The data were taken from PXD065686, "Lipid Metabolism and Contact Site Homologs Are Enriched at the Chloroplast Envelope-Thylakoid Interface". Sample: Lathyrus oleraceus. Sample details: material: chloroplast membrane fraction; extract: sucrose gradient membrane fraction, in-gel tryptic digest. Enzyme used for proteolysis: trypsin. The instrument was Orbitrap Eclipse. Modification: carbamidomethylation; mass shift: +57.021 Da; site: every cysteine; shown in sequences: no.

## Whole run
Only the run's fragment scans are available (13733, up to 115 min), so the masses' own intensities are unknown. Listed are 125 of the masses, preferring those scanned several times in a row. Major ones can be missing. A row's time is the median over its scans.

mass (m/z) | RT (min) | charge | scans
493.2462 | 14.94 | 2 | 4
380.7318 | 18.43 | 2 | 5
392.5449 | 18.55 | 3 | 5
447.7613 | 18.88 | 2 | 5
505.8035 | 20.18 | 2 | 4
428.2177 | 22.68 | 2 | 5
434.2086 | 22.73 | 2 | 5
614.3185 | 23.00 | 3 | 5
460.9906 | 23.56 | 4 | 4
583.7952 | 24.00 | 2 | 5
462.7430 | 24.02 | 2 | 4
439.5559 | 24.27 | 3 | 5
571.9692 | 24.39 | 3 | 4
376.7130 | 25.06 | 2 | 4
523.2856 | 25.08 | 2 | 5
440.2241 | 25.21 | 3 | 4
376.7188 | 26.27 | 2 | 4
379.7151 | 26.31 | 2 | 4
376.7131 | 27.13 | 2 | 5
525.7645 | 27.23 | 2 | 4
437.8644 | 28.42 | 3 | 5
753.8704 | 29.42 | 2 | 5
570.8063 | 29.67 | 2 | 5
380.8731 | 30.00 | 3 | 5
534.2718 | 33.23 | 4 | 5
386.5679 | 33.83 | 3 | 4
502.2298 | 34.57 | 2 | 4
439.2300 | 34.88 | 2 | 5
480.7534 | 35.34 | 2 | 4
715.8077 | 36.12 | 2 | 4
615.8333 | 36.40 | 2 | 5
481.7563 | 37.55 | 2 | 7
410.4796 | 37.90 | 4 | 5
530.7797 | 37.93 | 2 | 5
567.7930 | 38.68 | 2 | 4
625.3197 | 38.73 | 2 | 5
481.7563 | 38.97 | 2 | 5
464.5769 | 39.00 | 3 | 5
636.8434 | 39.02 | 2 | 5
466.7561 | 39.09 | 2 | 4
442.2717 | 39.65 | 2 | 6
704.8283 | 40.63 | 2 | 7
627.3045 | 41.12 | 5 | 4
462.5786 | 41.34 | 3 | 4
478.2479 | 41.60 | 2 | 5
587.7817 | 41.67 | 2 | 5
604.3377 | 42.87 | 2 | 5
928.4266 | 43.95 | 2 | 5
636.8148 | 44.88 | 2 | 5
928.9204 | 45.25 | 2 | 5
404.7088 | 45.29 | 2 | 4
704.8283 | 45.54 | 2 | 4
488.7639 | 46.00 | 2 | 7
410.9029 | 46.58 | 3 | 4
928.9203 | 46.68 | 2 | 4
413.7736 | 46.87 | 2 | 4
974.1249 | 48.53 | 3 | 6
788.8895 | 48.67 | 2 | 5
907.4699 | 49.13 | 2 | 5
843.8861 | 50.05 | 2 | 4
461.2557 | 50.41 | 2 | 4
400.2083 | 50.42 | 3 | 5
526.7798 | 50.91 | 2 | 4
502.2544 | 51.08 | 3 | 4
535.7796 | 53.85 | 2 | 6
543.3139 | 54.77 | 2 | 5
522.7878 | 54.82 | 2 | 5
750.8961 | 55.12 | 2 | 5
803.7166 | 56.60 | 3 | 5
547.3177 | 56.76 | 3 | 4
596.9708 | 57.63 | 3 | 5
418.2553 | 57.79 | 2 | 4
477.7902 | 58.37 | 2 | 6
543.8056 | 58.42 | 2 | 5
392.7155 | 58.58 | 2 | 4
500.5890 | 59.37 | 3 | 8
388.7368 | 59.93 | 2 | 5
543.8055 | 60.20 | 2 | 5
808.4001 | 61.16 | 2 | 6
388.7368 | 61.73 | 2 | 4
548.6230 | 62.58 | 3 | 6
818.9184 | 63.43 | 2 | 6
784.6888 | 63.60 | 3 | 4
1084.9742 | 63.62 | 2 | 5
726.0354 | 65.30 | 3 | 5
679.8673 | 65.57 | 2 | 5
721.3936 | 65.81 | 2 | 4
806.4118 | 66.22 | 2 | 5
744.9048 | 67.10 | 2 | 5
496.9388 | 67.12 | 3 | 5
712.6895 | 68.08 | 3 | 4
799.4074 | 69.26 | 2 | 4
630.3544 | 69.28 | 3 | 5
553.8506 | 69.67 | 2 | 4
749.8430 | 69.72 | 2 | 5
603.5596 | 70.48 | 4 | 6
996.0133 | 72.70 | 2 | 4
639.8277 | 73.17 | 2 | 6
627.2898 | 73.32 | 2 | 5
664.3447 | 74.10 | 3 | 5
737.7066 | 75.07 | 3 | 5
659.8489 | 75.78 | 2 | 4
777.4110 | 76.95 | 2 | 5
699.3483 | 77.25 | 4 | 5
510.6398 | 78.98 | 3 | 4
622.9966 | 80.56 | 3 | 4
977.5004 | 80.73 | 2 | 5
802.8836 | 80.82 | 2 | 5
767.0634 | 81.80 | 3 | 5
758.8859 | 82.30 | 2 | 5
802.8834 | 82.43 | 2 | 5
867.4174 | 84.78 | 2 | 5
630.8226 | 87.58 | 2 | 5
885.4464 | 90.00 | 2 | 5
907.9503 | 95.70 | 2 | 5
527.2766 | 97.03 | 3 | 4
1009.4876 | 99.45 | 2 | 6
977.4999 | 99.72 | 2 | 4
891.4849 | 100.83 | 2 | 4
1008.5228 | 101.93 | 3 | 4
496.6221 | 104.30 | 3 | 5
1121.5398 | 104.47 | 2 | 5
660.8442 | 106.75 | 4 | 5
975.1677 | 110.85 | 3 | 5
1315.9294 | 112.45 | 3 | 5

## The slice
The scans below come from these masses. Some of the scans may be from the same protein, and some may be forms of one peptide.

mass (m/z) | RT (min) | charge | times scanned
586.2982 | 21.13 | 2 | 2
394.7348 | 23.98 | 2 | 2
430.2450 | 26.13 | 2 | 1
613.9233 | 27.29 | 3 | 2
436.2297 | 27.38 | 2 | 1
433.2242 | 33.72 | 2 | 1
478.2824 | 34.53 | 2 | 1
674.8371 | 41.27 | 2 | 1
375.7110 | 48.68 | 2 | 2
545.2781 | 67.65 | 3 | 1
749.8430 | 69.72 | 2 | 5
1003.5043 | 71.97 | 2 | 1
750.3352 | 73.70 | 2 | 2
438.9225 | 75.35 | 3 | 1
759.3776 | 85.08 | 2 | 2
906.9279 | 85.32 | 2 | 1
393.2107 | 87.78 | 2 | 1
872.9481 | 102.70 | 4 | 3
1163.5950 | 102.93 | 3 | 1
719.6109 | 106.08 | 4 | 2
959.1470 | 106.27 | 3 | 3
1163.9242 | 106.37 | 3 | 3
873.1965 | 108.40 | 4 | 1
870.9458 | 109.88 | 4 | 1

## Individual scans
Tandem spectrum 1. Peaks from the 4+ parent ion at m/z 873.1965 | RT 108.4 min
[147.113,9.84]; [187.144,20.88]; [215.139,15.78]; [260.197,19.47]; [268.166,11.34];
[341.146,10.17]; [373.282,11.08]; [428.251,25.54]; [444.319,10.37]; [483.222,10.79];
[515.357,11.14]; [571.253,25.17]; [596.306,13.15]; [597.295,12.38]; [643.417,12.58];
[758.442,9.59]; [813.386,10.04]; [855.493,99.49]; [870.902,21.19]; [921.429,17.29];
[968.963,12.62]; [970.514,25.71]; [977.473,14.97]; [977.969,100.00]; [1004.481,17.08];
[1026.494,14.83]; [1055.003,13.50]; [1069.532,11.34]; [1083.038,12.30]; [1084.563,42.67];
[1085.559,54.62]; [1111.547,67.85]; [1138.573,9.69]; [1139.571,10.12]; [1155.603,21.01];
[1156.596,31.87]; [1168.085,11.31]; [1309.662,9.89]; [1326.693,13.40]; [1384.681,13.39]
Labelled peaks:
| m/z | ion |
|---|---|
| 147.11 | y1 +K |
| 260.20 | y2 +L |
| 373.28 | y3 +I |
| 187.14 | y3²⁺ |
| 444.32 | y4 +A |
| 515.36 | y5 +A |
| 643.42 | y6 +Q |
| 758.44 | y7 +D |
| 855.49 | y8 +P |
| 428.25 | y8²⁺ |
| 970.51 | y9 +D |
| 1084.56 | y10 +N |
| 1155.60 | y11 +A |
| 215.14 | b2 +IT |
| 1384.68 | b12 |
| 977.97 | b18²⁺ |
| 1026.49 | b19²⁺ +P |
| 1083.04 | b20²⁺ +L |
| 1111.55 | b21²⁺ +G |
| 1168.09 | b22²⁺ +L |
| 1138.57 | y11-NH3 |
| 597.30 | b6-H2O |
| 968.96 | b18-H2O²⁺ |
| 268.17 | PLG internal |
| 341.15 | PDQ internal |
| 483.22 | PDQAA internal |
| 571.25 | PGGPFD internal |
| 596.31 | PDQAAI internal |
| 1085.56 | y10 iso1 |
| 1139.57 | y11-NH3 iso1 |
Rank 1: ITN[Deamidated]GLDLEDKFHPGGPFDPLGLANDPDQAAILK
Conf.: favoured
From: Chlorophyll a-b binding protein, chloroplastic (KIW84_013191, A0A9D5GXR9), if the peptide is right

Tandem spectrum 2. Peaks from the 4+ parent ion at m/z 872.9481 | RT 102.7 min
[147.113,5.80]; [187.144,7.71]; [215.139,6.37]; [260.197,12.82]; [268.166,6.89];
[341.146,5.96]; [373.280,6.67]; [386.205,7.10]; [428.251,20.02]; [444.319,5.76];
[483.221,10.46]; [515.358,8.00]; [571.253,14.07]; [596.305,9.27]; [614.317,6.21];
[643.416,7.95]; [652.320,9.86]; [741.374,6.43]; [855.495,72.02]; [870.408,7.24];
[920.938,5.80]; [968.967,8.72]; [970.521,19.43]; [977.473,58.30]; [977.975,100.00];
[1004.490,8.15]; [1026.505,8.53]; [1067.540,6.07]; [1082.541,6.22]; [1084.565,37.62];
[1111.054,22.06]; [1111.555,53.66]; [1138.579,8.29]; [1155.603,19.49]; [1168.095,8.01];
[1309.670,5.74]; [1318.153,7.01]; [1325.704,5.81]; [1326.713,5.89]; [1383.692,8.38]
Labelled peaks:
| m/z | ion |
|---|---|
| 147.11 | y1 +K |
| 260.20 | y2 +L |
| 373.28 | y3 +I |
| 187.14 | y3²⁺ |
| 444.32 | y4 +A |
| 515.36 | y5 +A |
| 643.42 | y6 +Q |
| 855.50 | y8 +PD |
| 428.25 | y8²⁺ |
| 970.52 | y9 +D |
| 1084.57 | y10 +N |
| 1155.60 | y11 +A |
| 1325.70 | y13 +GL |
| 215.14 | b2 +IT |
| 386.21 | b4 +NG |
| 614.32 | b6 +LD |
| 1383.69 | b12 |
| 977.47 | b18²⁺ |
| 1082.54 | b20²⁺ +PL |
| 1111.05 | b21²⁺ +G |
| 1067.54 | y10-NH3 |
| 1138.58 | y11-NH3 |
| 596.31 | b6-H2O |
| 968.97 | b18-NH3²⁺ |
| 268.17 | PLG internal |
| 341.15 | PDQ internal |
| 483.22 | PDQAA internal |
| 571.25 | PGGPFD internal |
| 977.98 | b18²⁺ iso1 |
| 1111.56 | b21²⁺ iso1 |
| 1326.71 | y13 iso1 |
Rank 1: ITNGLDLEDKFHPGGPFDPLGLANDPDQAAILK
Conf.: secure
From: Chlorophyll a-b binding protein, chloroplastic (KIW84_013191, A0A9D5GXR9)

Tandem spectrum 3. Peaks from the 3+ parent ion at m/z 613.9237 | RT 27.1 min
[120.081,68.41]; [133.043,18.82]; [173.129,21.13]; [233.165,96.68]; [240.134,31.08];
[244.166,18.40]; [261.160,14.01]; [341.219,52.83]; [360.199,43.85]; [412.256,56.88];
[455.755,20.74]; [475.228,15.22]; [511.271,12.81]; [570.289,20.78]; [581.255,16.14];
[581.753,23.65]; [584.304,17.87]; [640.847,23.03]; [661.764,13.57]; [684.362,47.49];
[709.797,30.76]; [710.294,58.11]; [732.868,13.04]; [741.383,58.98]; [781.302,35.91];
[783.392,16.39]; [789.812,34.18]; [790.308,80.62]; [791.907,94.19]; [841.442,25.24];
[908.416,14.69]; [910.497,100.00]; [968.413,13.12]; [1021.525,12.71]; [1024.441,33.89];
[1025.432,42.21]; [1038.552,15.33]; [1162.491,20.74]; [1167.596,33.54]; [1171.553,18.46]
Labelled peaks:
| m/z | ion |
|---|---|
| 360.20 | y3 +QGR |
| 475.23 | y4 +D |
| 968.41 | y8 |
| 1025.43 | y9 +G |
| 1162.49 | y10 +H |
| 581.75 | y10²⁺ |
| 661.76 | y11²⁺ +C |
| 710.29 | y12²⁺ +P |
| 790.31 | y13²⁺ +C |
| 261.16 | b2 +FI |
| 781.30 | y13-H2O²⁺ |
| 233.17 | a2 |
| 120.08 | imm(F) |
| 133.04 | imm(C(cam)) |
Rank 1: FICPCHGSQYN[Deamidated]DQGR
Conf.: uncertain
Next best: FICPCHGSQ[Deamidated]YNDQGR (outside chance)
Localization is not certain.
From: Cytochrome b6-f complex iron-sulfur subunit, chloroplastic (petC, P26291)

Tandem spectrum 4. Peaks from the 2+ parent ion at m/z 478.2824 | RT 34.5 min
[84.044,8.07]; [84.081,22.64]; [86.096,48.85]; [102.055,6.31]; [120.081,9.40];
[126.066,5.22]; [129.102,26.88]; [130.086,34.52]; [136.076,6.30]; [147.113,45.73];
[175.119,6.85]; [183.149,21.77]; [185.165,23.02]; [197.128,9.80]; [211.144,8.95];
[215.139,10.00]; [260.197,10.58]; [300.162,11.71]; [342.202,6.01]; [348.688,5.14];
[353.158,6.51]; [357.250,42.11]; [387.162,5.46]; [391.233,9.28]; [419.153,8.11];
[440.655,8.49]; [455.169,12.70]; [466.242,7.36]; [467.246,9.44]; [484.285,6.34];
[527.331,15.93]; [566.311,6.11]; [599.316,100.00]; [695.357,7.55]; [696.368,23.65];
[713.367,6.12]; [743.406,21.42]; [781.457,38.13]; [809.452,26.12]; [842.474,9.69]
Labelled peaks: none made
Rank 1: no confident match

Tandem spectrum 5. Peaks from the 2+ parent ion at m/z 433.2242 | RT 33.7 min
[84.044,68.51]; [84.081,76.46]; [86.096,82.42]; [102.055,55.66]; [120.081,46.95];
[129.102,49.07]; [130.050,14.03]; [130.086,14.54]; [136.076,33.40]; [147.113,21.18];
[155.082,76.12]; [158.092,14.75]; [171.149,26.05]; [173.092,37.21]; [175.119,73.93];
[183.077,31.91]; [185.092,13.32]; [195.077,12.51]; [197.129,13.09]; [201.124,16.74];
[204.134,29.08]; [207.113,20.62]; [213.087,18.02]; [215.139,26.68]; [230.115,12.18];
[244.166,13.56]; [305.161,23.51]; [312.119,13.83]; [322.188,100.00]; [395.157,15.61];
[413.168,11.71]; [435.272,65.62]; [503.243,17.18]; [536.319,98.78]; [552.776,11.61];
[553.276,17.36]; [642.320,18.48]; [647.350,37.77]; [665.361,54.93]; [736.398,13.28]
Labelled peaks:
| m/z | ion |
|---|---|
| 175.12 | y1 +R |
| 322.19 | y2 +F |
| 435.27 | y3 +L |
| 536.32 | y4 +T |
| 665.36 | y5 +E |
| 736.40 | y6 +A |
| 158.09 | y1-NH3 |
| 305.16 | y2-NH3 |
| 647.35 | y5-H2O |
| 183.08 | b2-H2O |
| 312.12 | b3-H2O |
| 413.17 | b4-H2O |
| 102.06 | a1 |
| 173.09 | a2 |
| 197.13 | TL-H2O internal |
| 215.14 | TL internal |
| 84.04 | imm(E-H2O) |
| 86.10 | imm(L/I) |
| 120.08 | imm(F) |
Rank 1: EAETLFR
Conf.: secure
From: Smr domain-containing protein (KIW84_042401, A0A9D4XCW5)

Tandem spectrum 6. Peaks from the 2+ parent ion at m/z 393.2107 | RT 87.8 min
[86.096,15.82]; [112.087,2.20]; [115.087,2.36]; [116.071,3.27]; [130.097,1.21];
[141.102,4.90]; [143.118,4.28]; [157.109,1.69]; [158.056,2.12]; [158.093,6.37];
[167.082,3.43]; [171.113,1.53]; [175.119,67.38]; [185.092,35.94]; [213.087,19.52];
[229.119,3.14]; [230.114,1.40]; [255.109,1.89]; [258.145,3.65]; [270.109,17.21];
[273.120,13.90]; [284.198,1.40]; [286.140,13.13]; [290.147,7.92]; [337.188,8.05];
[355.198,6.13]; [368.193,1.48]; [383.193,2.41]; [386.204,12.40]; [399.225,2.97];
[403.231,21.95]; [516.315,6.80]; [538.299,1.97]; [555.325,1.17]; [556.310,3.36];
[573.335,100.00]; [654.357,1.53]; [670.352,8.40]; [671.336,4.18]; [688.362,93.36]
Labelled peaks:
| m/z | ion |
|---|---|
| 175.12 | y1 +R |
| 290.15 | y2 +D |
| 403.23 | y3 +L |
| 516.32 | y4 +L |
| 573.34 | y5 +G |
| 688.36 | y6 +D |
| 213.09 | b2 +PD |
| 270.11 | b3 +G |
| 383.19 | b4 +L |
| 157.11 | y1-H2O |
| 158.09 | y1-NH3 |
| 273.12 | y2-NH3 |
| 386.20 | y3-NH3 |
| 555.33 | y5-H2O |
| 556.31 | y5-NH3 |
| 670.35 | y6-H2O |
| 671.34 | y6-NH3 |
| 185.09 | a2 |
| 355.20 | a4 |
| 143.12 | GL-CO internal |
| 171.11 | GL internal |
| 229.12 | LD internal |
| 284.20 | GLL internal |
| 286.14 | DGL internal |
| 399.23 | DGLL internal |
| 86.10 | imm(L/I) |
| 112.09 | imm(R-NH3) |
Rank 1: PDGLLDR
Conf.: secure
From: Chlorophyll a-b binding protein, chloroplastic (KIW84_013191, A0A9D5GXR9)

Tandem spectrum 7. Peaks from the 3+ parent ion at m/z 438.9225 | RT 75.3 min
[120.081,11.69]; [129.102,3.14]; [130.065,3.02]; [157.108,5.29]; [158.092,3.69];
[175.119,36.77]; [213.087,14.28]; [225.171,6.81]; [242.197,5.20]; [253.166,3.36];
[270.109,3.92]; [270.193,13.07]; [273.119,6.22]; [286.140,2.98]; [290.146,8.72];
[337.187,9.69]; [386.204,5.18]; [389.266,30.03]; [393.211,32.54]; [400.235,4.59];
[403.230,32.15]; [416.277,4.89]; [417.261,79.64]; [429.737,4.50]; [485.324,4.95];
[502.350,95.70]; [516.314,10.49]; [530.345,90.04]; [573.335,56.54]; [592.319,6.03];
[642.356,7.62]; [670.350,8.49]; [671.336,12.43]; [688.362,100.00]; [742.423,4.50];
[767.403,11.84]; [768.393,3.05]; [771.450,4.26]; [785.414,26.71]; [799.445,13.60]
Relative to scan 6, this peptide measures about 529.34 Da heavier. The peaks in common include scan 6's y1, y2, y3, y4, y5 and y6. Shifted by that mass: that scan's b2 to 742.42 (b6 here), b3 to 799.45 (b7 here).
Labelled peaks:
| m/z | ion |
|---|---|
| 175.12 | y1 +R |
| 290.15 | y2 +D |
| 403.23 | y3 +L |
| 516.31 | y4 +L |
| 573.34 | y5 +G |
| 688.36 | y6 +D |
| 785.41 | y7 +P |
| 393.21 | y7²⁺ |
| 270.19 | b2 +RI |
| 417.26 | b3 +F |
| 530.35 | b4 +L |
| 742.42 | b6 +PD |
| 799.45 | b7 +G |
| 157.11 | y1-H2O |
| 158.09 | y1-NH3 |
| 273.12 | y2-NH3 |
| 386.20 | y3-NH3 |
| 670.35 | y6-H2O |
| 671.34 | y6-NH3 |
| 767.40 | y7-H2O |
| 768.39 | y7-NH3 |
| 253.17 | b2-NH3 |
| 242.20 | a2 |
| 389.27 | a3 |
| 502.35 | a4 |
| 771.45 | a7 |
| 213.09 | PD internal |
| 270.11 | PDG internal |
| 286.14 | DGL internal |
| 120.08 | imm(F) |
Rank 1: RIFLPDGLLDR
Conf.: secure
From: Chlorophyll a-b binding protein, chloroplastic (KIW84_013191, A0A9D5GXR9)

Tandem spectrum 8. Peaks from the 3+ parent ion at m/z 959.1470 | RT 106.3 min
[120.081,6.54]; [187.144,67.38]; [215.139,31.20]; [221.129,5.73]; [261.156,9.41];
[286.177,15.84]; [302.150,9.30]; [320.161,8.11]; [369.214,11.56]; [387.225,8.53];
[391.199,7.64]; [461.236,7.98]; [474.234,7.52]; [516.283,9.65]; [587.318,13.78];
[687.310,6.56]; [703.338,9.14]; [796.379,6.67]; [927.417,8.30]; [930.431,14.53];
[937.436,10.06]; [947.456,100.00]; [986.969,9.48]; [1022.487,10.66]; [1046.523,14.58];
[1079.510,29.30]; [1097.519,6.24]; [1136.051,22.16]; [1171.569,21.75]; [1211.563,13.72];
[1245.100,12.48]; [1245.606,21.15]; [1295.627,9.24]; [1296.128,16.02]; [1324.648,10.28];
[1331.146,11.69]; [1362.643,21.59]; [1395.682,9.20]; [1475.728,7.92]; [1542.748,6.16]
Labelled peaks:
| m/z | ion |
|---|---|
| 261.16 | y2 +NK |
| 461.24 | y4 +AE |
| 703.34 | y6 +NQ |
| 947.46 | y8 +PF |
| 474.23 | y8²⁺ |
| 1046.52 | y9 +V |
| 1362.64 | y12 +GCV |
| 1475.73 | y13 +L |
| 937.44 | y16²⁺ +CTH |
| 986.97 | y17²⁺ +V |
| 1022.49 | y18²⁺ +A |
| 1079.51 | y19²⁺ +N |
| 1136.05 | y20²⁺ +I |
| 1171.57 | y21²⁺ +A |
| 1245.10 | y22²⁺ +F |
| 1295.63 | y23²⁺ +T |
| 1331.15 | y24²⁺ +A |
| 215.14 | b2 +TL |
| 286.18 | b3 +A |
| 387.23 | b4 +T |
| 930.43 | y8-NH3 |
| 369.21 | b4-H2O |
| 516.28 | b5-H2O |
| 587.32 | b6-H2O |
| 187.14 | a2 |
| 302.15 | ATF-H2O internal |
| 320.16 | ATF internal |
| 391.20 | ATFA internal |
| 687.31 | PFNQAE internal |
| 120.08 | imm(F) |
| 1245.61 | y22²⁺ iso1 |
| 1296.13 | y23²⁺ iso1 |
Rank 1: TLATFAINAVCTHLGCVVPFNQAENK
Conf.: secure
From: Cytochrome b6-f complex iron-sulfur subunit, chloroplastic (petC, P26291)

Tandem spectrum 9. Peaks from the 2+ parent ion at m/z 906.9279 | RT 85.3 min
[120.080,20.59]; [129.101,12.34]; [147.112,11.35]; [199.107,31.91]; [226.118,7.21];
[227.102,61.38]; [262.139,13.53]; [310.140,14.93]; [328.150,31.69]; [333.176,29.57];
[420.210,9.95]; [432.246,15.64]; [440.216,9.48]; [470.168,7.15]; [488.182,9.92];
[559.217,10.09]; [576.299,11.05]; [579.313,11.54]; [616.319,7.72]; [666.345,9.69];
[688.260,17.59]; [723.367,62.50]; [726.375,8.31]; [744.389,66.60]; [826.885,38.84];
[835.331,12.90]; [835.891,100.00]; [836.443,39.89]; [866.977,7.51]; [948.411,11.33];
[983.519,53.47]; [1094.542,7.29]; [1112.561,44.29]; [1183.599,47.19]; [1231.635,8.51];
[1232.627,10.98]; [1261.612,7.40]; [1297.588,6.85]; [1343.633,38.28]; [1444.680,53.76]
Labelled peaks:
| m/z | ion |
|---|---|
| 147.11 | y1 +K |
| 262.14 | y2 +D |
| 333.18 | y3 +A |
| 432.25 | y4 +V |
| 579.31 | y5 +F |
| 666.35 | y6 +S |
| 723.37 | y7 +G |
| 836.44 | y8 +L |
| 983.52 | y9 +F |
| 1112.56 | y10 +E |
| 1183.60 | y11 +A |
| 1343.63 | y12 +C |
| 1444.68 | y13 +T |
| 835.89 | y15²⁺ +PE |
| 129.10 | y1-H2O |
| 1094.54 | y10-H2O |
| 826.89 | y15-H2O²⁺ |
| 199.11 | PE-CO internal |
| 227.10 | PE internal |
| 310.14 | PET-H2O internal |
| 328.15 | PET internal |
| 488.18 | PETC internal |
| 559.22 | PETCA internal |
| 688.26 | PETCAE internal |
| 120.08 | imm(F) |
Rank 1: AAPETCAEFLGSFVADK
Conf.: secure
From: Serine/threonine-protein kinase stn8 (KIW84_025577, A0A9D5BDA9)

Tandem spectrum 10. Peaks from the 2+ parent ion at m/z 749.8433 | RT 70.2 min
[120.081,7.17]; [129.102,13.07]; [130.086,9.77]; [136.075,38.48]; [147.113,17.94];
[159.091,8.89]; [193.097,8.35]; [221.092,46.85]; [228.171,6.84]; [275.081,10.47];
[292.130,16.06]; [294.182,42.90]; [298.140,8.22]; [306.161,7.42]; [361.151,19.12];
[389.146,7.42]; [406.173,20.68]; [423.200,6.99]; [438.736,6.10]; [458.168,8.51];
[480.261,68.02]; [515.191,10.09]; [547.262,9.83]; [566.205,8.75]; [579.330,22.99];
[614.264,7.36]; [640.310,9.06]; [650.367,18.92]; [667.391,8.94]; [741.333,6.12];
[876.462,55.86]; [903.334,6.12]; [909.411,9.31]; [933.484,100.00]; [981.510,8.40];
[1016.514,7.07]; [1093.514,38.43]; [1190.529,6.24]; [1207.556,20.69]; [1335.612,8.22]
Labelled peaks:
| m/z | ion |
|---|---|
| 147.11 | y1 +K |
| 294.18 | y2 +F |
| 480.26 | y3 +W |
| 579.33 | y4 +V |
| 650.37 | y5 +A |
| 876.46 | y7 +PE |
| 438.74 | y7²⁺ |
| 933.48 | y8 +G |
| 1093.51 | y9 +C |
| 547.26 | y9²⁺ |
| 1207.56 | y10 +N |
| 1335.61 | y12 +GA |
| 221.09 | b2 +YG |
| 292.13 | b3 +A |
| 406.17 | b4 +N |
| 566.21 | b5 +C |
| 129.10 | y1-H2O |
| 130.09 | y1-NH3 |
| 1190.53 | y10-NH3 |
| 389.15 | b4-NH3 |
| 903.33 | b9-NH3 |
| 193.10 | a2 |
| 741.33 | parent-NH3²⁺ |
| 275.08 | NC internal |
| 298.14 | PEA internal |
| 120.08 | imm(F) |
| 136.08 | imm(Y) |
| 159.09 | imm(W) |
Rank 1: YGANCGPEAVWFK
Conf.: secure
From: Chlorophyll a-b binding protein, chloroplastic (KIW84_013191, A0A9D5GXR9)

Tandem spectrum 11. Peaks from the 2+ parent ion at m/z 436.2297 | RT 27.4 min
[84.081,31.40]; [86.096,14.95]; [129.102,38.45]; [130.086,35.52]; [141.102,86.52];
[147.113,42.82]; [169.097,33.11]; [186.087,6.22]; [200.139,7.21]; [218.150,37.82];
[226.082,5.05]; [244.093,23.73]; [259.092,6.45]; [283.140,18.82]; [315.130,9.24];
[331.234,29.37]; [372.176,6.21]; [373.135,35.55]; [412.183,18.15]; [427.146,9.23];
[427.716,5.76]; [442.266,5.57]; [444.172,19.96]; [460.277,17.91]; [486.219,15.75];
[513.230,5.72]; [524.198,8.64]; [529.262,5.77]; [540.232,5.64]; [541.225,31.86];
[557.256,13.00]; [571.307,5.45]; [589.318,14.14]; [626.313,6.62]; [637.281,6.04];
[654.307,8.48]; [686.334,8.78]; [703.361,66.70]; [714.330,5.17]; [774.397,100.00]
Labelled peaks:
| m/z | ion |
|---|---|
| 147.11 | y1 +K |
| 218.15 | y2 +A |
| 331.23 | y3 +L |
| 460.28 | y4 +E |
| 589.32 | y5 +E |
| 703.36 | y6 +N |
| 774.40 | y7 +A |
| 169.10 | b2 +PA |
| 283.14 | b3 +N |
| 412.18 | b4 +E |
| 541.23 | b5 +E |
| 654.31 | b6 +L |
| 129.10 | y1-H2O |
| 130.09 | y1-NH3 |
| 200.14 | y2-H2O |
| 442.27 | y4-H2O |
| 571.31 | y5-H2O |
| 686.33 | y6-NH3 |
| 524.20 | b5-NH3 |
| 637.28 | b6-NH3 |
| 141.10 | a2 |
| 513.23 | a5 |
| 626.31 | a6 |
| 427.72 | parent-NH3²⁺ |
| 186.09 | AN internal |
| 226.08 | NE-H2O internal |
| 244.09 | NE internal |
| 259.09 | EE internal |
| 315.13 | ANE internal |
| 372.18 | EEL internal |
| 373.14 | NEE internal |
| 444.17 | ANEE internal |
| 486.22 | NEEL internal |
| 84.08 | imm(K-NH3) |
| 86.10 | imm(L/I) |
Rank 1: PANEELAK
Conf.: secure
From: Chlorophyll a-b binding protein, chloroplastic (KIW84_013191, A0A9D5GXR9)

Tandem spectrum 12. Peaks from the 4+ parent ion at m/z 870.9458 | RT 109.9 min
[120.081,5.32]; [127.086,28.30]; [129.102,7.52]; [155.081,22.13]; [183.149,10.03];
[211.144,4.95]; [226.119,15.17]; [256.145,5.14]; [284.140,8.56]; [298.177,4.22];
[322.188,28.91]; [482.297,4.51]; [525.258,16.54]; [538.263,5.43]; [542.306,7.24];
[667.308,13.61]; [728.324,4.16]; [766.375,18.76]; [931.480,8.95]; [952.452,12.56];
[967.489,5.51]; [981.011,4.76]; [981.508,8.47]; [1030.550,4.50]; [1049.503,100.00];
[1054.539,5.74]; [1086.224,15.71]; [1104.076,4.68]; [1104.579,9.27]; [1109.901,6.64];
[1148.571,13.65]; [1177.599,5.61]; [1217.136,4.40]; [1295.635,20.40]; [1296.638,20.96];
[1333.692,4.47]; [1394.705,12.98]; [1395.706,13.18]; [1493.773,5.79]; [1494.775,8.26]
Labelled peaks:
| m/z | ion |
|---|---|
| 322.19 | y2 +FR |
| 538.26 | y4 +TD |
| 667.31 | y5 +E |
| 766.38 | y6 +V |
| 952.45 | y7 +W |
| 1049.50 | y8 +P |
| 525.26 | y8²⁺ |
| 1148.57 | y9 +V |
| 1295.64 | y10 +F |
| 1394.71 | y11 +V |
| 1493.77 | y12 +V |
| 155.08 | b2 +GP |
| 226.12 | b3 +A |
| 127.09 | a2 |
| 183.15 | PL-CO internal |
| 211.14 | PL internal |
| 256.15 | PW-CO internal |
| 284.14 | PW internal |
| 298.18 | PLS internal |
| 482.30 | PLSLA internal |
| 728.32 | PWVETD internal |
| 120.08 | imm(F) |
| 1296.64 | y10 iso1 |
| 1395.71 | y11 iso1 |
| 1494.78 | y12 iso1 |
Rank 1: GPAPLSLALAHCDVGVEDGKVVFVPWVETDFR
Conf.: probable
From: Cytochrome b6-f complex iron-sulfur subunit, chloroplastic (petC, P26291)

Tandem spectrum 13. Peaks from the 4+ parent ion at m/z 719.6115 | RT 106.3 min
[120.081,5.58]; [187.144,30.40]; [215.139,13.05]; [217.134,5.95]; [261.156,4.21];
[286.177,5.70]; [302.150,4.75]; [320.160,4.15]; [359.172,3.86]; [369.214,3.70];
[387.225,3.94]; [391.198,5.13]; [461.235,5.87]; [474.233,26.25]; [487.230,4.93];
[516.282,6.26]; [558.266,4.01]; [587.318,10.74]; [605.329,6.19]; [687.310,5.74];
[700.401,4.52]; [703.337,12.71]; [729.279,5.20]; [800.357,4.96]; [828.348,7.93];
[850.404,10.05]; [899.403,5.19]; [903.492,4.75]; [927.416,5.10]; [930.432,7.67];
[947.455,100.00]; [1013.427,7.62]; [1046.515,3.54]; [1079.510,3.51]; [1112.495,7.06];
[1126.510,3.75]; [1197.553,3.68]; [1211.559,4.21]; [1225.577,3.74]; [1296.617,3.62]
The same neutral mass as scan 8, at another charge and at about the same time. Recurring here: that scan's b3, b4, y2, y4, y6, y8, y8²⁺ and y19²⁺.
Labelled peaks:
| m/z | ion |
|---|---|
| 261.16 | y2 +NK |
| 461.24 | y4 +AE |
| 703.34 | y6 +NQ |
| 850.40 | y7 +F |
| 947.46 | y8 +P |
| 474.23 | y8²⁺ |
| 1079.51 | y19²⁺ |
| 215.14 | b2 +TL |
| 286.18 | b3 +A |
| 387.23 | b4 +T |
| 605.33 | b6 +FA |
| 903.49 | b9 +INA |
| 930.43 | y8-NH3 |
| 369.21 | b4-H2O |
| 516.28 | b5-H2O |
| 587.32 | b6-H2O |
| 700.40 | b7-H2O |
| 187.14 | a2 |
| 302.15 | ATF-H2O internal |
| 320.16 | ATF internal |
| 359.17 | CVV internal |
| 391.20 | ATFA internal |
| 487.23 | PFNQ internal |
| 558.27 | PFNQA internal |
| 687.31 | PFNQAE internal |
| 120.08 | imm(F) |
Rank 1: TLATFAINAVCTHLGCVVPFNQAENK
Conf.: probable
From: Cytochrome b6-f complex iron-sulfur subunit, chloroplastic (petC, P26291)

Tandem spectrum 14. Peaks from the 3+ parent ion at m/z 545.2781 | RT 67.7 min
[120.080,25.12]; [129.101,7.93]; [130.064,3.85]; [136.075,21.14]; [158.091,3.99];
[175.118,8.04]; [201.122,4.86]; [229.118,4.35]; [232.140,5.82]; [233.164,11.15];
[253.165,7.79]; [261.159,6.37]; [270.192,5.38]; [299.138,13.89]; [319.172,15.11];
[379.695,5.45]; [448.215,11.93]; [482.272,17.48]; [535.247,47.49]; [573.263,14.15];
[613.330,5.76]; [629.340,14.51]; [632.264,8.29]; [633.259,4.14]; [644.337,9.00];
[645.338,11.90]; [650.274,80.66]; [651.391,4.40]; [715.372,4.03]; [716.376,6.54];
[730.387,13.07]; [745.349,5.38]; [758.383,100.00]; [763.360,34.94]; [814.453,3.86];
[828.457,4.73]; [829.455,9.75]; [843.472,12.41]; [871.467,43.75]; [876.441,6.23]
Labelled peaks:
| m/z | ion |
|---|---|
| 175.12 | y1 +R |
| 232.14 | y2 +G |
| 319.17 | y3 +S |
| 448.22 | y4 +E |
| 535.25 | y5 +S |
| 650.27 | y6 +D |
| 763.36 | y7 +L |
| 876.44 | y8 +I |
| 270.19 | b2 +LR |
| 482.27 | b4 +PD |
| 629.34 | b5 +F |
| 758.38 | b6 +E |
| 379.70 | b6²⁺ |
| 871.47 | b7 +I |
| 158.09 | y1-NH3 |
| 632.26 | y6-H2O |
| 745.35 | y7-H2O |
| 253.17 | b2-NH3 |
| 730.39 | a6 |
| 843.47 | a7 |
| 201.12 | LD-CO internal |
| 229.12 | LD internal |
| 120.08 | imm(F) |
Rank 1: LRPDFEILDSESGR
Conf.: secure
From: Serine/threonine-protein kinase stn8 (KIW84_025577, A0A9D5BDA9)

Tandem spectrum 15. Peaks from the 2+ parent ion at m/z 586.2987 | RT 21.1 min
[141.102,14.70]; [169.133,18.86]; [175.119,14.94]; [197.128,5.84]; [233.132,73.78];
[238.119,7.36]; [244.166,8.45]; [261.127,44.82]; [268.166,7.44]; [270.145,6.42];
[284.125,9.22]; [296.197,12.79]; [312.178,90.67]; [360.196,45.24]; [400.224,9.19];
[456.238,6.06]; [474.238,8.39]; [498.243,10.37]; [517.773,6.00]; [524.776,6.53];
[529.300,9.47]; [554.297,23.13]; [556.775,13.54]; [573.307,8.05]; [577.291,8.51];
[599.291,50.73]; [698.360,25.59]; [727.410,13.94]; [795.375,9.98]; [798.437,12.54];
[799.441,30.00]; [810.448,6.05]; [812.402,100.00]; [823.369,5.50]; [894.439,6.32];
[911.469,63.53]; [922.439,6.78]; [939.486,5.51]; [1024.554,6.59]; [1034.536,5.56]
Labelled peaks:
| m/z | ion |
|---|---|
| 175.12 | y1 +R |
| 312.18 | y2 +H |
| 498.24 | y4 +AD |
| 599.29 | y5 +T |
| 698.36 | y6 +V |
| 812.40 | y7 +N |
| 911.47 | y8 +V |
| 456.24 | y8²⁺ |
| 1024.55 | y9 +L |
| 261.13 | b2 +M[Oxidation]L |
| 360.20 | b3 +V |
| 474.24 | b4 +N |
| 573.31 | b5 +V |
| 795.38 | y7-NH3 |
| 894.44 | y8-NH3 |
| 197.13 | b2-CH4SO |
| 296.20 | b3-CH4SO |
| 233.13 | a2 |
| 554.30 | parent-CH4SO²⁺ |
| 577.29 | parent-H2O²⁺ |
Rank 1: M[Oxidation]LVNVTADHR
Conf.: secure
From: Dihydrolipoamide acetyltransferase component of pyruvate dehydrogenase complex (KIW84_066128, A0A9D4WGX6)

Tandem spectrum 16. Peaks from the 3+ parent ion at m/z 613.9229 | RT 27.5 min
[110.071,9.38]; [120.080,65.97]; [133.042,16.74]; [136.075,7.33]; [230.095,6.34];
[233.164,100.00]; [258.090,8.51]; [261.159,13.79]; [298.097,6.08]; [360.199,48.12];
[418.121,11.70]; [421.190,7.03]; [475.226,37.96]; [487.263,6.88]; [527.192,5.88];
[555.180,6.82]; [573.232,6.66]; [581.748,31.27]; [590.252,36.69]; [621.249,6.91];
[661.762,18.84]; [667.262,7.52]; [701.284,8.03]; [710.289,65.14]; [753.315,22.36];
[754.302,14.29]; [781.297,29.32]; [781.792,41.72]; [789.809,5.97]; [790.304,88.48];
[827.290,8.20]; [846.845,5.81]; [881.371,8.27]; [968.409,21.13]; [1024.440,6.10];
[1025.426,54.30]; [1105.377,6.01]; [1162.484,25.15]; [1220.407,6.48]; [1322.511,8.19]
Labelled peaks:
| m/z | ion |
|---|---|
| 360.20 | y3 +QGR |
| 475.23 | y4 +D |
| 590.25 | y5 +N[Deamidated] |
| 753.32 | y6 +Y |
| 881.37 | y7 +Q |
| 968.41 | y8 +S |
| 1025.43 | y9 +G |
| 1162.48 | y10 +H |
| 581.75 | y10²⁺ |
| 1322.51 | y11 +C |
| 661.76 | y11²⁺ |
| 710.29 | y12²⁺ +P |
| 790.30 | y13²⁺ +C |
| 846.85 | y14²⁺ +I |
| 261.16 | b2 +FI |
| 421.19 | b3 +C |
| 573.23 | y5-NH3 |
| 701.28 | y12-H2O²⁺ |
| 781.30 | y13-H2O²⁺ |
| 781.79 | y13-NH3²⁺ |
| 233.16 | a2 |
| 230.10 | CP-CO internal |
| 258.09 | CP internal |
| 298.10 | CH internal |
| 418.12 | CPC internal |
| 555.18 | CPCH internal |
| 667.26 | PCHGSQ internal |
| 110.07 | imm(H) |
| 120.08 | imm(F) |
| 133.04 | imm(C(cam)) |
| 136.08 | imm(Y) |
Rank 1: FICPCHGSQYN[Deamidated]DQGR
Conf.: secure
From: Cytochrome b6-f complex iron-sulfur subunit, chloroplastic (petC, P26291)

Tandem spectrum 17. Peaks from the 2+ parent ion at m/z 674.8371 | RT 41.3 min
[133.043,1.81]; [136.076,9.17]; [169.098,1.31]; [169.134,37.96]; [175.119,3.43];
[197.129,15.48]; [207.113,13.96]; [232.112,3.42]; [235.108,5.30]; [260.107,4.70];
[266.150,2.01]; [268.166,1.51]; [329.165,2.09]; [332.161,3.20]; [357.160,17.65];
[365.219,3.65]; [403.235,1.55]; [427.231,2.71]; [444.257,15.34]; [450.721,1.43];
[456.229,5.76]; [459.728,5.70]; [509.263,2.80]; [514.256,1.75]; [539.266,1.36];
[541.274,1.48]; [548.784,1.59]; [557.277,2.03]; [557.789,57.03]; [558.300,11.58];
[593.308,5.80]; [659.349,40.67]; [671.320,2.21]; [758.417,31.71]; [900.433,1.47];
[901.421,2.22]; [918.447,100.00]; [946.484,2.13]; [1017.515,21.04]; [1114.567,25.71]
Labelled peaks:
| m/z | ion |
|---|---|
| 175.12 | y1 +R |
| 444.26 | y4 +PTA |
| 558.30 | y5 +N |
| 659.35 | y6 +T |
| 758.42 | y7 +V |
| 918.45 | y8 +C |
| 459.73 | y8²⁺ |
| 1017.52 | y9 +V |
| 509.26 | y9²⁺ |
| 1114.57 | y10 +P |
| 557.79 | y10²⁺ |
| 593.31 | y11²⁺ +A |
| 235.11 | b2 +YA |
| 332.16 | b3 +P |
| 427.23 | y4-NH3 |
| 541.27 | y5-NH3 |
| 900.43 | y8-H2O |
| 901.42 | y8-NH3 |
| 450.72 | y8-H2O²⁺ |
| 548.78 | y10-H2O²⁺ |
| 207.11 | a2 |
| 169.10 | AP internal |
| 169.13 | PV-CO internal |
| 197.13 | PV internal |
| 232.11 | VC-CO internal |
| 260.11 | VC internal |
| 268.17 | APV internal |
| 357.16 | PVC internal |
| 456.23 | PVCV internal |
| 557.28 | PVCVT internal |
| 671.32 | PVCVTN internal |
| 133.04 | imm(C(cam)) |
| 136.08 | imm(Y) |
Rank 1: YAPVCVTNPTAR
Conf.: secure
From: Photosystem II 5 kDa protein, chloroplastic (KIW84_055814, A0A9D4WYX8)

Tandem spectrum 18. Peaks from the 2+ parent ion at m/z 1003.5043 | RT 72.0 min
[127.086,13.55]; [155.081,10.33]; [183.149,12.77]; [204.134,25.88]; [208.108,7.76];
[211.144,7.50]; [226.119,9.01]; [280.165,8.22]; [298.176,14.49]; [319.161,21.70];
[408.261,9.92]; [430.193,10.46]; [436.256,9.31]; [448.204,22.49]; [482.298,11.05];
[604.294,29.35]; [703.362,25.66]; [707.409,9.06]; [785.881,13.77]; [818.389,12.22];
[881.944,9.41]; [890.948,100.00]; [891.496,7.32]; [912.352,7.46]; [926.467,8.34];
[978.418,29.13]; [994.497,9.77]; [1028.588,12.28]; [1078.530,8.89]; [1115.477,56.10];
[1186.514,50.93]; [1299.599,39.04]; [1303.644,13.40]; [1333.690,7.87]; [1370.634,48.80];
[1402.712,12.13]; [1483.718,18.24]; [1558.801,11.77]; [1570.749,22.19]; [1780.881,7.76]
Labelled peaks:
| m/z | ion |
|---|---|
| 204.13 | y2 +GK |
| 319.16 | y3 +D |
| 448.20 | y4 +E |
| 604.29 | y6 +GV |
| 703.36 | y7 +V |
| 818.39 | y8 +D |
| 978.42 | y9 +C |
| 1115.48 | y10 +H |
| 1186.51 | y11 +A |
| 1299.60 | y12 +L |
| 1370.63 | y13 +A |
| 1483.72 | y14 +L |
| 1570.75 | y15 +S |
| 785.88 | y15²⁺ |
| 1780.88 | y17 +PL |
| 890.95 | y17²⁺ |
| 926.47 | y18²⁺ +A |
| 155.08 | b2 +GP |
| 226.12 | b3 +A |
| 436.26 | b5 +PL |
| 707.41 | b8 +SLA |
| 1028.59 | b11 +LAH |
| 1303.64 | b13 +CD |
| 1402.71 | b14 +V |
| 1558.80 | b16 +GV |
| 430.19 | y4-H2O |
| 881.94 | y17-H2O²⁺ |
| 208.11 | b3-H2O |
| 127.09 | a2 |
| 408.26 | a5 |
| 994.50 | parent-H2O²⁺ |
| 183.15 | PL-CO internal |
| 211.14 | PL internal |
| 280.17 | PLS-H2O internal |
| 298.18 | PLS internal |
| 482.30 | PLSLA internal |
Rank 1: GPAPLSLALAHCDVGVEDGK
Conf.: secure
From: Cytochrome b6-f complex iron-sulfur subunit, chloroplastic (petC, P26291)

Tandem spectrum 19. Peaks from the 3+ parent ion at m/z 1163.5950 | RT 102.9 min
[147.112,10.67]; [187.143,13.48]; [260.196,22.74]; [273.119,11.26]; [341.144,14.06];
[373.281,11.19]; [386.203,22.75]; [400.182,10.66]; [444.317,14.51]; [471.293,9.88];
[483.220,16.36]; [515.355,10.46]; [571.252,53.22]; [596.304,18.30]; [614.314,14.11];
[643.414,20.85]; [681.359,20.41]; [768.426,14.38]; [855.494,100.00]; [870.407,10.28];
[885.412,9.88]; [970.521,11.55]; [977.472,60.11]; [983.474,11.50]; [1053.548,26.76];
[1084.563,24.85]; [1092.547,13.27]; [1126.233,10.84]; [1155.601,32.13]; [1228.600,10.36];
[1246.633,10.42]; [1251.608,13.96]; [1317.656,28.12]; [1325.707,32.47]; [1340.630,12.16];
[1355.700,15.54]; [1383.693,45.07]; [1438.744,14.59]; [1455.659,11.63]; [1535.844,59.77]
The same neutral mass as scan 2, at another charge and at about the same time. Shared peaks include that scan's y4, y5, y6, y8, y9, y10, y11 and y13.
Labelled peaks:
| m/z | ion |
|---|---|
| 147.11 | y1 +K |
| 260.20 | y2 +L |
| 373.28 | y3 +I |
| 187.14 | y3²⁺ |
| 444.32 | y4 +A |
| 515.36 | y5 +A |
| 643.41 | y6 +Q |
| 855.49 | y8 +PD |
| 970.52 | y9 +D |
| 1084.56 | y10 +N |
| 1155.60 | y11 +A |
| 1325.71 | y13 +GL |
| 1535.84 | y15 +PL |
| 768.43 | y15²⁺ |
| 1053.55 | y21²⁺ |
| 386.20 | b4 |
| 614.31 | b6 +LD |
| 1246.63 | b11 |
| 1383.69 | b12 +H |
| 977.47 | b18²⁺ |
| 1317.66 | b25²⁺ |
| 596.30 | b6-H2O |
| 1251.61 | b24-NH3²⁺ |
| 1355.70 | a12 |
| 273.12 | TNG internal |
| 341.14 | PDQ internal |
| 400.18 | NGLD internal |
| 483.22 | PDQAA internal |
| 571.25 | PGGPFD internal |
Rank 1: ITNGLDLEDKFHPGGPFDPLGLANDPDQAAILK
Conf.: secure
From: Chlorophyll a-b binding protein, chloroplastic (KIW84_013191, A0A9D5GXR9)

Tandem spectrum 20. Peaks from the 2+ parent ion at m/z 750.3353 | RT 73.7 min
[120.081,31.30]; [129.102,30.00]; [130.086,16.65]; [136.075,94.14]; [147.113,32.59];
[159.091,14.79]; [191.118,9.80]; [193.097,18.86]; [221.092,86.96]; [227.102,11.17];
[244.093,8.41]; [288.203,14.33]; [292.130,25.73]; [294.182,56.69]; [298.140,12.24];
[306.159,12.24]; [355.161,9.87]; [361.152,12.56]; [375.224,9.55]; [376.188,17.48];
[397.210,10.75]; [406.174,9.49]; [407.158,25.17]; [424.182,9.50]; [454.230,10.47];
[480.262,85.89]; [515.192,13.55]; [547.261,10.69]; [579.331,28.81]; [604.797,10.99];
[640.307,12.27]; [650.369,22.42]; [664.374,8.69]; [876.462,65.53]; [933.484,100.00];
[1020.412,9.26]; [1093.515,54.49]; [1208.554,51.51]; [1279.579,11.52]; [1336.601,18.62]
Against scan 10, this peptide measures about 0.98 Da heavier. Shared peaks include scan 10's y2, y3, y4, y5, y7, y8, y9 and y9²⁺. Moved by the same mass: scan 10's b4 to 407.16, y12 to 1336.60.
Labelled peaks:
| m/z | ion |
|---|---|
| 147.11 | y1 +K |
| 294.18 | y2 +F |
| 480.26 | y3 +W |
| 579.33 | y4 +V |
| 650.37 | y5 +A |
| 876.46 | y7 +PE |
| 933.48 | y8 +G |
| 1093.52 | y9 +C |
| 547.26 | y9²⁺ |
| 1279.58 | y11 +AN[Deamidated] |
| 1336.60 | y12 +G |
| 221.09 | b2 +YG |
| 292.13 | b3 +A |
| 407.16 | b4 +N[Deamidated] |
| 1020.41 | b10 |
| 129.10 | y1-H2O |
| 130.09 | y1-NH3 |
| 193.10 | a2 |
| 227.10 | PE internal |
| 244.09 | GAN[Deamidated] internal |
| 298.14 | PEA internal |
| 355.16 | GPEA internal |
| 397.21 | PEAV internal |
| 120.08 | imm(F) |
| 136.08 | imm(Y) |
| 159.09 | imm(W) |
Rank 1: YGAN[Deamidated]CGPEAVWFK
Conf.: secure
From: Chlorophyll a-b binding protein, chloroplastic (KIW84_013191, A0A9D5GXR9)

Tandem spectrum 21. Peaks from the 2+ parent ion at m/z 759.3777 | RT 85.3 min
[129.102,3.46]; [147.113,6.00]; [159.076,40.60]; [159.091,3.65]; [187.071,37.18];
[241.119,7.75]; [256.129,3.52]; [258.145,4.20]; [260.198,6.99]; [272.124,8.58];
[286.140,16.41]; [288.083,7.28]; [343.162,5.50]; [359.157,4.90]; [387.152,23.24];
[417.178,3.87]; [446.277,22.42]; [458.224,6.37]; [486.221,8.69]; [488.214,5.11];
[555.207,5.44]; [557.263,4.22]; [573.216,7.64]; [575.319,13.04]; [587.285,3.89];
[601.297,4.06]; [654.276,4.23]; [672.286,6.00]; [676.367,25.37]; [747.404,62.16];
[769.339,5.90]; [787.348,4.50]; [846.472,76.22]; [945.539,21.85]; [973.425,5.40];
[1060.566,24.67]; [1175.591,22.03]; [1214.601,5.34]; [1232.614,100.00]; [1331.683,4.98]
Labelled peaks:
| m/z | ion |
|---|---|
| 147.11 | y1 +K |
| 260.20 | y2 +L |
| 446.28 | y3 +W |
| 575.32 | y4 +E |
| 676.37 | y5 +T |
| 747.40 | y6 +A |
| 846.47 | y7 +V |
| 945.54 | y8 +V |
| 1060.57 | y9 +D |
| 1175.59 | y10 +N[Deamidated] |
| 1232.61 | y11 +G |
| 1331.68 | y12 +V |
| 187.07 | b2 +DA |
| 286.14 | b3 +V |
| 343.16 | b4 +G |
| 573.22 | b6 +N[Deamidated]D |
| 672.29 | b7 +V |
| 129.10 | y1-H2O |
| 1214.60 | y11-H2O |
| 555.21 | b6-H2O |
| 654.28 | b7-H2O |
| 159.08 | a2 |
| 258.15 | a3 |
| 272.12 | VGN[Deamidated] internal |
| 288.08 | GN[Deamidated]D internal |
| 387.15 | VGN[Deamidated]D internal |
| 417.18 | TEW internal |
| 488.21 | ATEW internal |
| 159.09 | imm(W) |
Rank 1: DAVGN[Deamidated]DVVATEWLK
Conf.: secure
From: Cytochrome b6-f complex iron-sulfur subunit, chloroplastic (petC, P26291)

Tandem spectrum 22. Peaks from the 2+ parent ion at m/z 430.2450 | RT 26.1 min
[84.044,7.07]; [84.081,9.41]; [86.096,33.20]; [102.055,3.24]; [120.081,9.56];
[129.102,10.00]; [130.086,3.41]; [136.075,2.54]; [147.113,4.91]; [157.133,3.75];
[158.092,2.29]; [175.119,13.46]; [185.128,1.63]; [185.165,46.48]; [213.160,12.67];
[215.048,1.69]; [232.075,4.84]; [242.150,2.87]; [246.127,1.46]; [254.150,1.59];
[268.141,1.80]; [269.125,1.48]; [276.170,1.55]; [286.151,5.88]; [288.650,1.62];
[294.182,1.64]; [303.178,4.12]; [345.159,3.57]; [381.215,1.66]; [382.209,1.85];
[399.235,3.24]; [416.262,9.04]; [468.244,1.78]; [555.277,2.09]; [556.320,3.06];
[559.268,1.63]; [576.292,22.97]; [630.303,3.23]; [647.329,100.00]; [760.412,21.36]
Labelled peaks:
| m/z | ion |
|---|---|
| 175.12 | y1 +R |
| 303.18 | y2 +Q |
| 416.26 | y3 +L |
| 576.29 | y4 +C |
| 288.65 | y4²⁺ |
| 647.33 | y5 +A |
| 760.41 | y6 +L |
| 213.16 | b2 +VL |
| 158.09 | y1-NH3 |
| 286.15 | y2-NH3 |
| 399.24 | y3-NH3 |
| 559.27 | y4-NH3 |
| 630.30 | y5-NH3 |
| 185.17 | a2 |
| 157.13 | LA-CO internal |
| 185.13 | LA internal |
| 232.08 | AC internal |
| 242.15 | LQ internal |
| 345.16 | LAC internal |
| 84.04 | imm(Q-NH3) |
| 86.10 | imm(L/I) |
Rank 1: VLACLQR
Conf.: secure
From: Smr domain-containing protein (KIW84_042401, A0A9D4XCW5)

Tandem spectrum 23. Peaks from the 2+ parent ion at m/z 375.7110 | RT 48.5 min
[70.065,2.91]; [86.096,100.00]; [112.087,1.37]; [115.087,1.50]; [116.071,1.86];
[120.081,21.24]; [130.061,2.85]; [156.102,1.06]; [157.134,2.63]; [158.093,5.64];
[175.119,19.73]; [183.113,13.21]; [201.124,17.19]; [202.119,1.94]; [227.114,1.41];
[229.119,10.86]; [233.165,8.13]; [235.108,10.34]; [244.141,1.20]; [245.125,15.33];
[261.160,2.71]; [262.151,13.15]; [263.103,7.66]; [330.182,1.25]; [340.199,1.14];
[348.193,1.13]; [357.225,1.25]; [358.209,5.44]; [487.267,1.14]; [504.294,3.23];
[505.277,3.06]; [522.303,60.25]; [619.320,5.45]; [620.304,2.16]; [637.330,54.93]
Labelled peaks: none made
Rank 1: unassigned

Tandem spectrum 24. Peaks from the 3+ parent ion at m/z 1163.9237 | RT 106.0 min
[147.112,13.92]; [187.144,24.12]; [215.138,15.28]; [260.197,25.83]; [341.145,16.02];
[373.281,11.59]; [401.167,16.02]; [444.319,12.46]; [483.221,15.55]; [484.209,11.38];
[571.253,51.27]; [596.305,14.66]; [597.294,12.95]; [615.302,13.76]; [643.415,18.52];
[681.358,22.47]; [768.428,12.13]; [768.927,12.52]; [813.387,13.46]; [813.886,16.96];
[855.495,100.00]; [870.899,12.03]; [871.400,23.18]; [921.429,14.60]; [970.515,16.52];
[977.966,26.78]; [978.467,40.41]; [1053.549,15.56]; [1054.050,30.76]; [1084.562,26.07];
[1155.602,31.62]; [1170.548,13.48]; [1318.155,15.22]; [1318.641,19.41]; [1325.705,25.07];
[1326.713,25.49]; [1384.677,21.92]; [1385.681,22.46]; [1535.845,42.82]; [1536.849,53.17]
Relative to scan 2, this peptide measures about 0.99 Da heavier. Recurring here: that scan's y3²⁺, y4, y6, y8, y9, y10, y11 and y13. Moved by the same mass, divided by the ion's charge: scan 2's b6 to 615.30, b12 to 1384.68, b18²⁺ to 977.97.
Labelled peaks:
| m/z | ion |
|---|---|
| 147.11 | y1 +K |
| 260.20 | y2 +L |
| 373.28 | y3 +I |
| 187.14 | y3²⁺ |
| 444.32 | y4 +A |
| 643.42 | y6 +QA |
| 855.50 | y8 +PD |
| 970.52 | y9 +D |
| 1084.56 | y10 +N |
| 1155.60 | y11 +A |
| 1325.71 | y13 +GL |
| 1535.85 | y15 +PL |
| 768.43 | y15²⁺ |
| 1053.55 | y21²⁺ |
| 215.14 | b2 +IT |
| 615.30 | b6 |
| 1384.68 | b12 |
| 977.97 | b18²⁺ |
| 597.29 | b6-H2O |
| 341.15 | PDQ internal |
| 401.17 | N[Deamidated]GLD internal |
| 483.22 | PDQAA internal |
| 571.25 | PGGPFD internal |
| 596.31 | PDQAAI internal |
| 768.93 | y15²⁺ iso1 |
| 978.47 | b18²⁺ iso1 |
| 1054.05 | y21²⁺ iso1 |
| 1326.71 | y13 iso1 |
| 1385.68 | b12 iso1 |
| 1536.85 | y15 iso1 |
Rank 1: ITN[Deamidated]GLDLEDKFHPGGPFDPLGLANDPDQAAILK
Conf.: probable
From: Chlorophyll a-b binding protein, chloroplastic (KIW84_013191, A0A9D5GXR9)

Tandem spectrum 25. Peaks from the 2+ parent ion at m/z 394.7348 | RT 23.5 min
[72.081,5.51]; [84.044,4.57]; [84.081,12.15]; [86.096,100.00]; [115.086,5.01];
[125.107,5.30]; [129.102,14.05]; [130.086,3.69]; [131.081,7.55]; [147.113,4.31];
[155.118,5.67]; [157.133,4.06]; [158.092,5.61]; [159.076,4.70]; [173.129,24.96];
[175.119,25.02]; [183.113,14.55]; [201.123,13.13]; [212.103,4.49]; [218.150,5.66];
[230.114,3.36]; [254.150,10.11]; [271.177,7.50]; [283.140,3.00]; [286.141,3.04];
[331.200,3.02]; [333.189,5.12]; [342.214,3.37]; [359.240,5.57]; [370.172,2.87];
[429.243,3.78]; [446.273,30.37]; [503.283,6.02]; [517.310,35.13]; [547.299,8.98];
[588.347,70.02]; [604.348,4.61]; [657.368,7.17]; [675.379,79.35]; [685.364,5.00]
Labelled peaks:
| m/z | ion |
|---|---|
| 175.12 | y1 +R |
| 359.24 | y3 +AL |
| 446.27 | y4 +S |
| 517.31 | y5 +A |
| 588.35 | y6 +A |
| 675.38 | y7 +S |
| 201.12 | b2 +LS |
| 158.09 | y1-NH3 |
| 271.18 | y2-NH3 |
| 342.21 | y3-NH3 |
| 429.24 | y4-NH3 |
| 657.37 | y7-H2O |
| 183.11 | b2-H2O |
| 254.15 | b3-H2O |
| 173.13 | a2 |
| 131.08 | SA-CO internal |
| 159.08 | SA internal |
| 212.10 | SAA-H2O internal |
| 230.11 | SAA internal |
| 86.10 | imm(L/I) |
Rank 1: LSAASALR
Conf.: secure
From: Serine/threonine-protein kinase stn8 (KIW84_025577, A0A9D5BDA9)

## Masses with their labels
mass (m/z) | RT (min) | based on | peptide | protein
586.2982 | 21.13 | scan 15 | M[Oxidation]LVNVTADHR | Dihydrolipoamide acetyltransferase component of pyruvate dehydrogenase complex (A0A9D4WGX6)
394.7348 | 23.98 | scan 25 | LSAASALR | Serine/threonine-protein kinase stn8 (A0A9D5BDA9)
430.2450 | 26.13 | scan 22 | VLACLQR | Smr domain-containing protein (A0A9D4XCW5)
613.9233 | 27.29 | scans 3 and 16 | FICPCHGSQYN[Deamidated]DQGR | petC
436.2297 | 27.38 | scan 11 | PANEELAK | Chlorophyll a-b binding protein, chloroplastic (A0A9D5GXR9)
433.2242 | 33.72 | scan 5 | EAETLFR | Smr domain-containing protein (A0A9D4XCW5)
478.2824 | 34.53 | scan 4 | unassigned | -
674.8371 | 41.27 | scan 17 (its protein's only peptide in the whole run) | YAPVCVTNPTAR | Photosystem II 5 kDa protein, chloroplastic (A0A9D4WYX8) (rests on one peptide)
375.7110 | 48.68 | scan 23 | unassigned | -
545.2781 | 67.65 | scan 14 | LRPDFEILDSESGR | Serine/threonine-protein kinase stn8 (A0A9D5BDA9)
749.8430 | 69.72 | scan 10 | YGANCGPEAVWFK | Chlorophyll a-b binding protein, chloroplastic (A0A9D5GXR9)
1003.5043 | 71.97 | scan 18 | GPAPLSLALAHCDVGVEDGK | petC
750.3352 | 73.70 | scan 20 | YGAN[Deamidated]CGPEAVWFK | Chlorophyll a-b binding protein, chloroplastic (A0A9D5GXR9)
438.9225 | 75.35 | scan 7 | RIFLPDGLLDR | Chlorophyll a-b binding protein, chloroplastic (A0A9D5GXR9)
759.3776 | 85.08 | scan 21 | DAVGN[Deamidated]DVVATEWLK | petC
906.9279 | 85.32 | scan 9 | AAPETCAEFLGSFVADK | Serine/threonine-protein kinase stn8 (A0A9D5BDA9)
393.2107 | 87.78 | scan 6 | PDGLLDR | Chlorophyll a-b binding protein, chloroplastic (A0A9D5GXR9)
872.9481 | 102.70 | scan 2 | ITNGLDLEDKFHPGGPFDPLGLANDPDQAAILK | Chlorophyll a-b binding protein, chloroplastic (A0A9D5GXR9)
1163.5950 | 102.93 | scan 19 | ITNGLDLEDKFHPGGPFDPLGLANDPDQAAILK | Chlorophyll a-b binding protein, chloroplastic (A0A9D5GXR9)
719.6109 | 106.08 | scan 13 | TLATFAINAVCTHLGCVVPFNQAENK | petC
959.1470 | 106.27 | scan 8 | TLATFAINAVCTHLGCVVPFNQAENK | petC
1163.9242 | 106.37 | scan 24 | ITN[Deamidated]GLDLEDKFHPGGPFDPLGLANDPDQAAILK | Chlorophyll a-b binding protein, chloroplastic (A0A9D5GXR9)
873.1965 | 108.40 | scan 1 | ITN[Deamidated]GLDLEDKFHPGGPFDPLGLANDPDQAAILK (uncertain) | Chlorophyll a-b binding protein, chloroplastic (A0A9D5GXR9), if the peptide is right
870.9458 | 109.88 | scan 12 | GPAPLSLALAHCDVGVEDGKVVFVPWVETDFR | petC

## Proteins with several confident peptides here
- Scans 2, 6, 7, 10, 11, 19, 20 and 24: 5 peptides of Chlorophyll a-b binding protein, chloroplastic (KIW84_013191, A0A9D5GXR9). These scans cover residues 62-69, 76-86, 145-157 and 198-230 of its 288 residues. Scan 1 may belong here too.
- Scans 3, 8, 12, 13, 16, 18 and 21: 5 peptides of Cytochrome b6-f complex iron-sulfur subunit, chloroplastic (petC, P26291). These scans cover residues 107-120, 147-187 and 191-222 of its 230 residues.
- Scans 5 and 22: 2 peptides of Smr domain-containing protein (KIW84_042401, A0A9D4XCW5). These scans cover residues 416-422 and 526-532 of its 713 residues.
- Scans 9, 14 and 25: 3 peptides of Serine/threonine-protein kinase stn8 (KIW84_025577, A0A9D5BDA9). These scans cover residues 253-269, 474-487 and 507-514 of its 537 residues.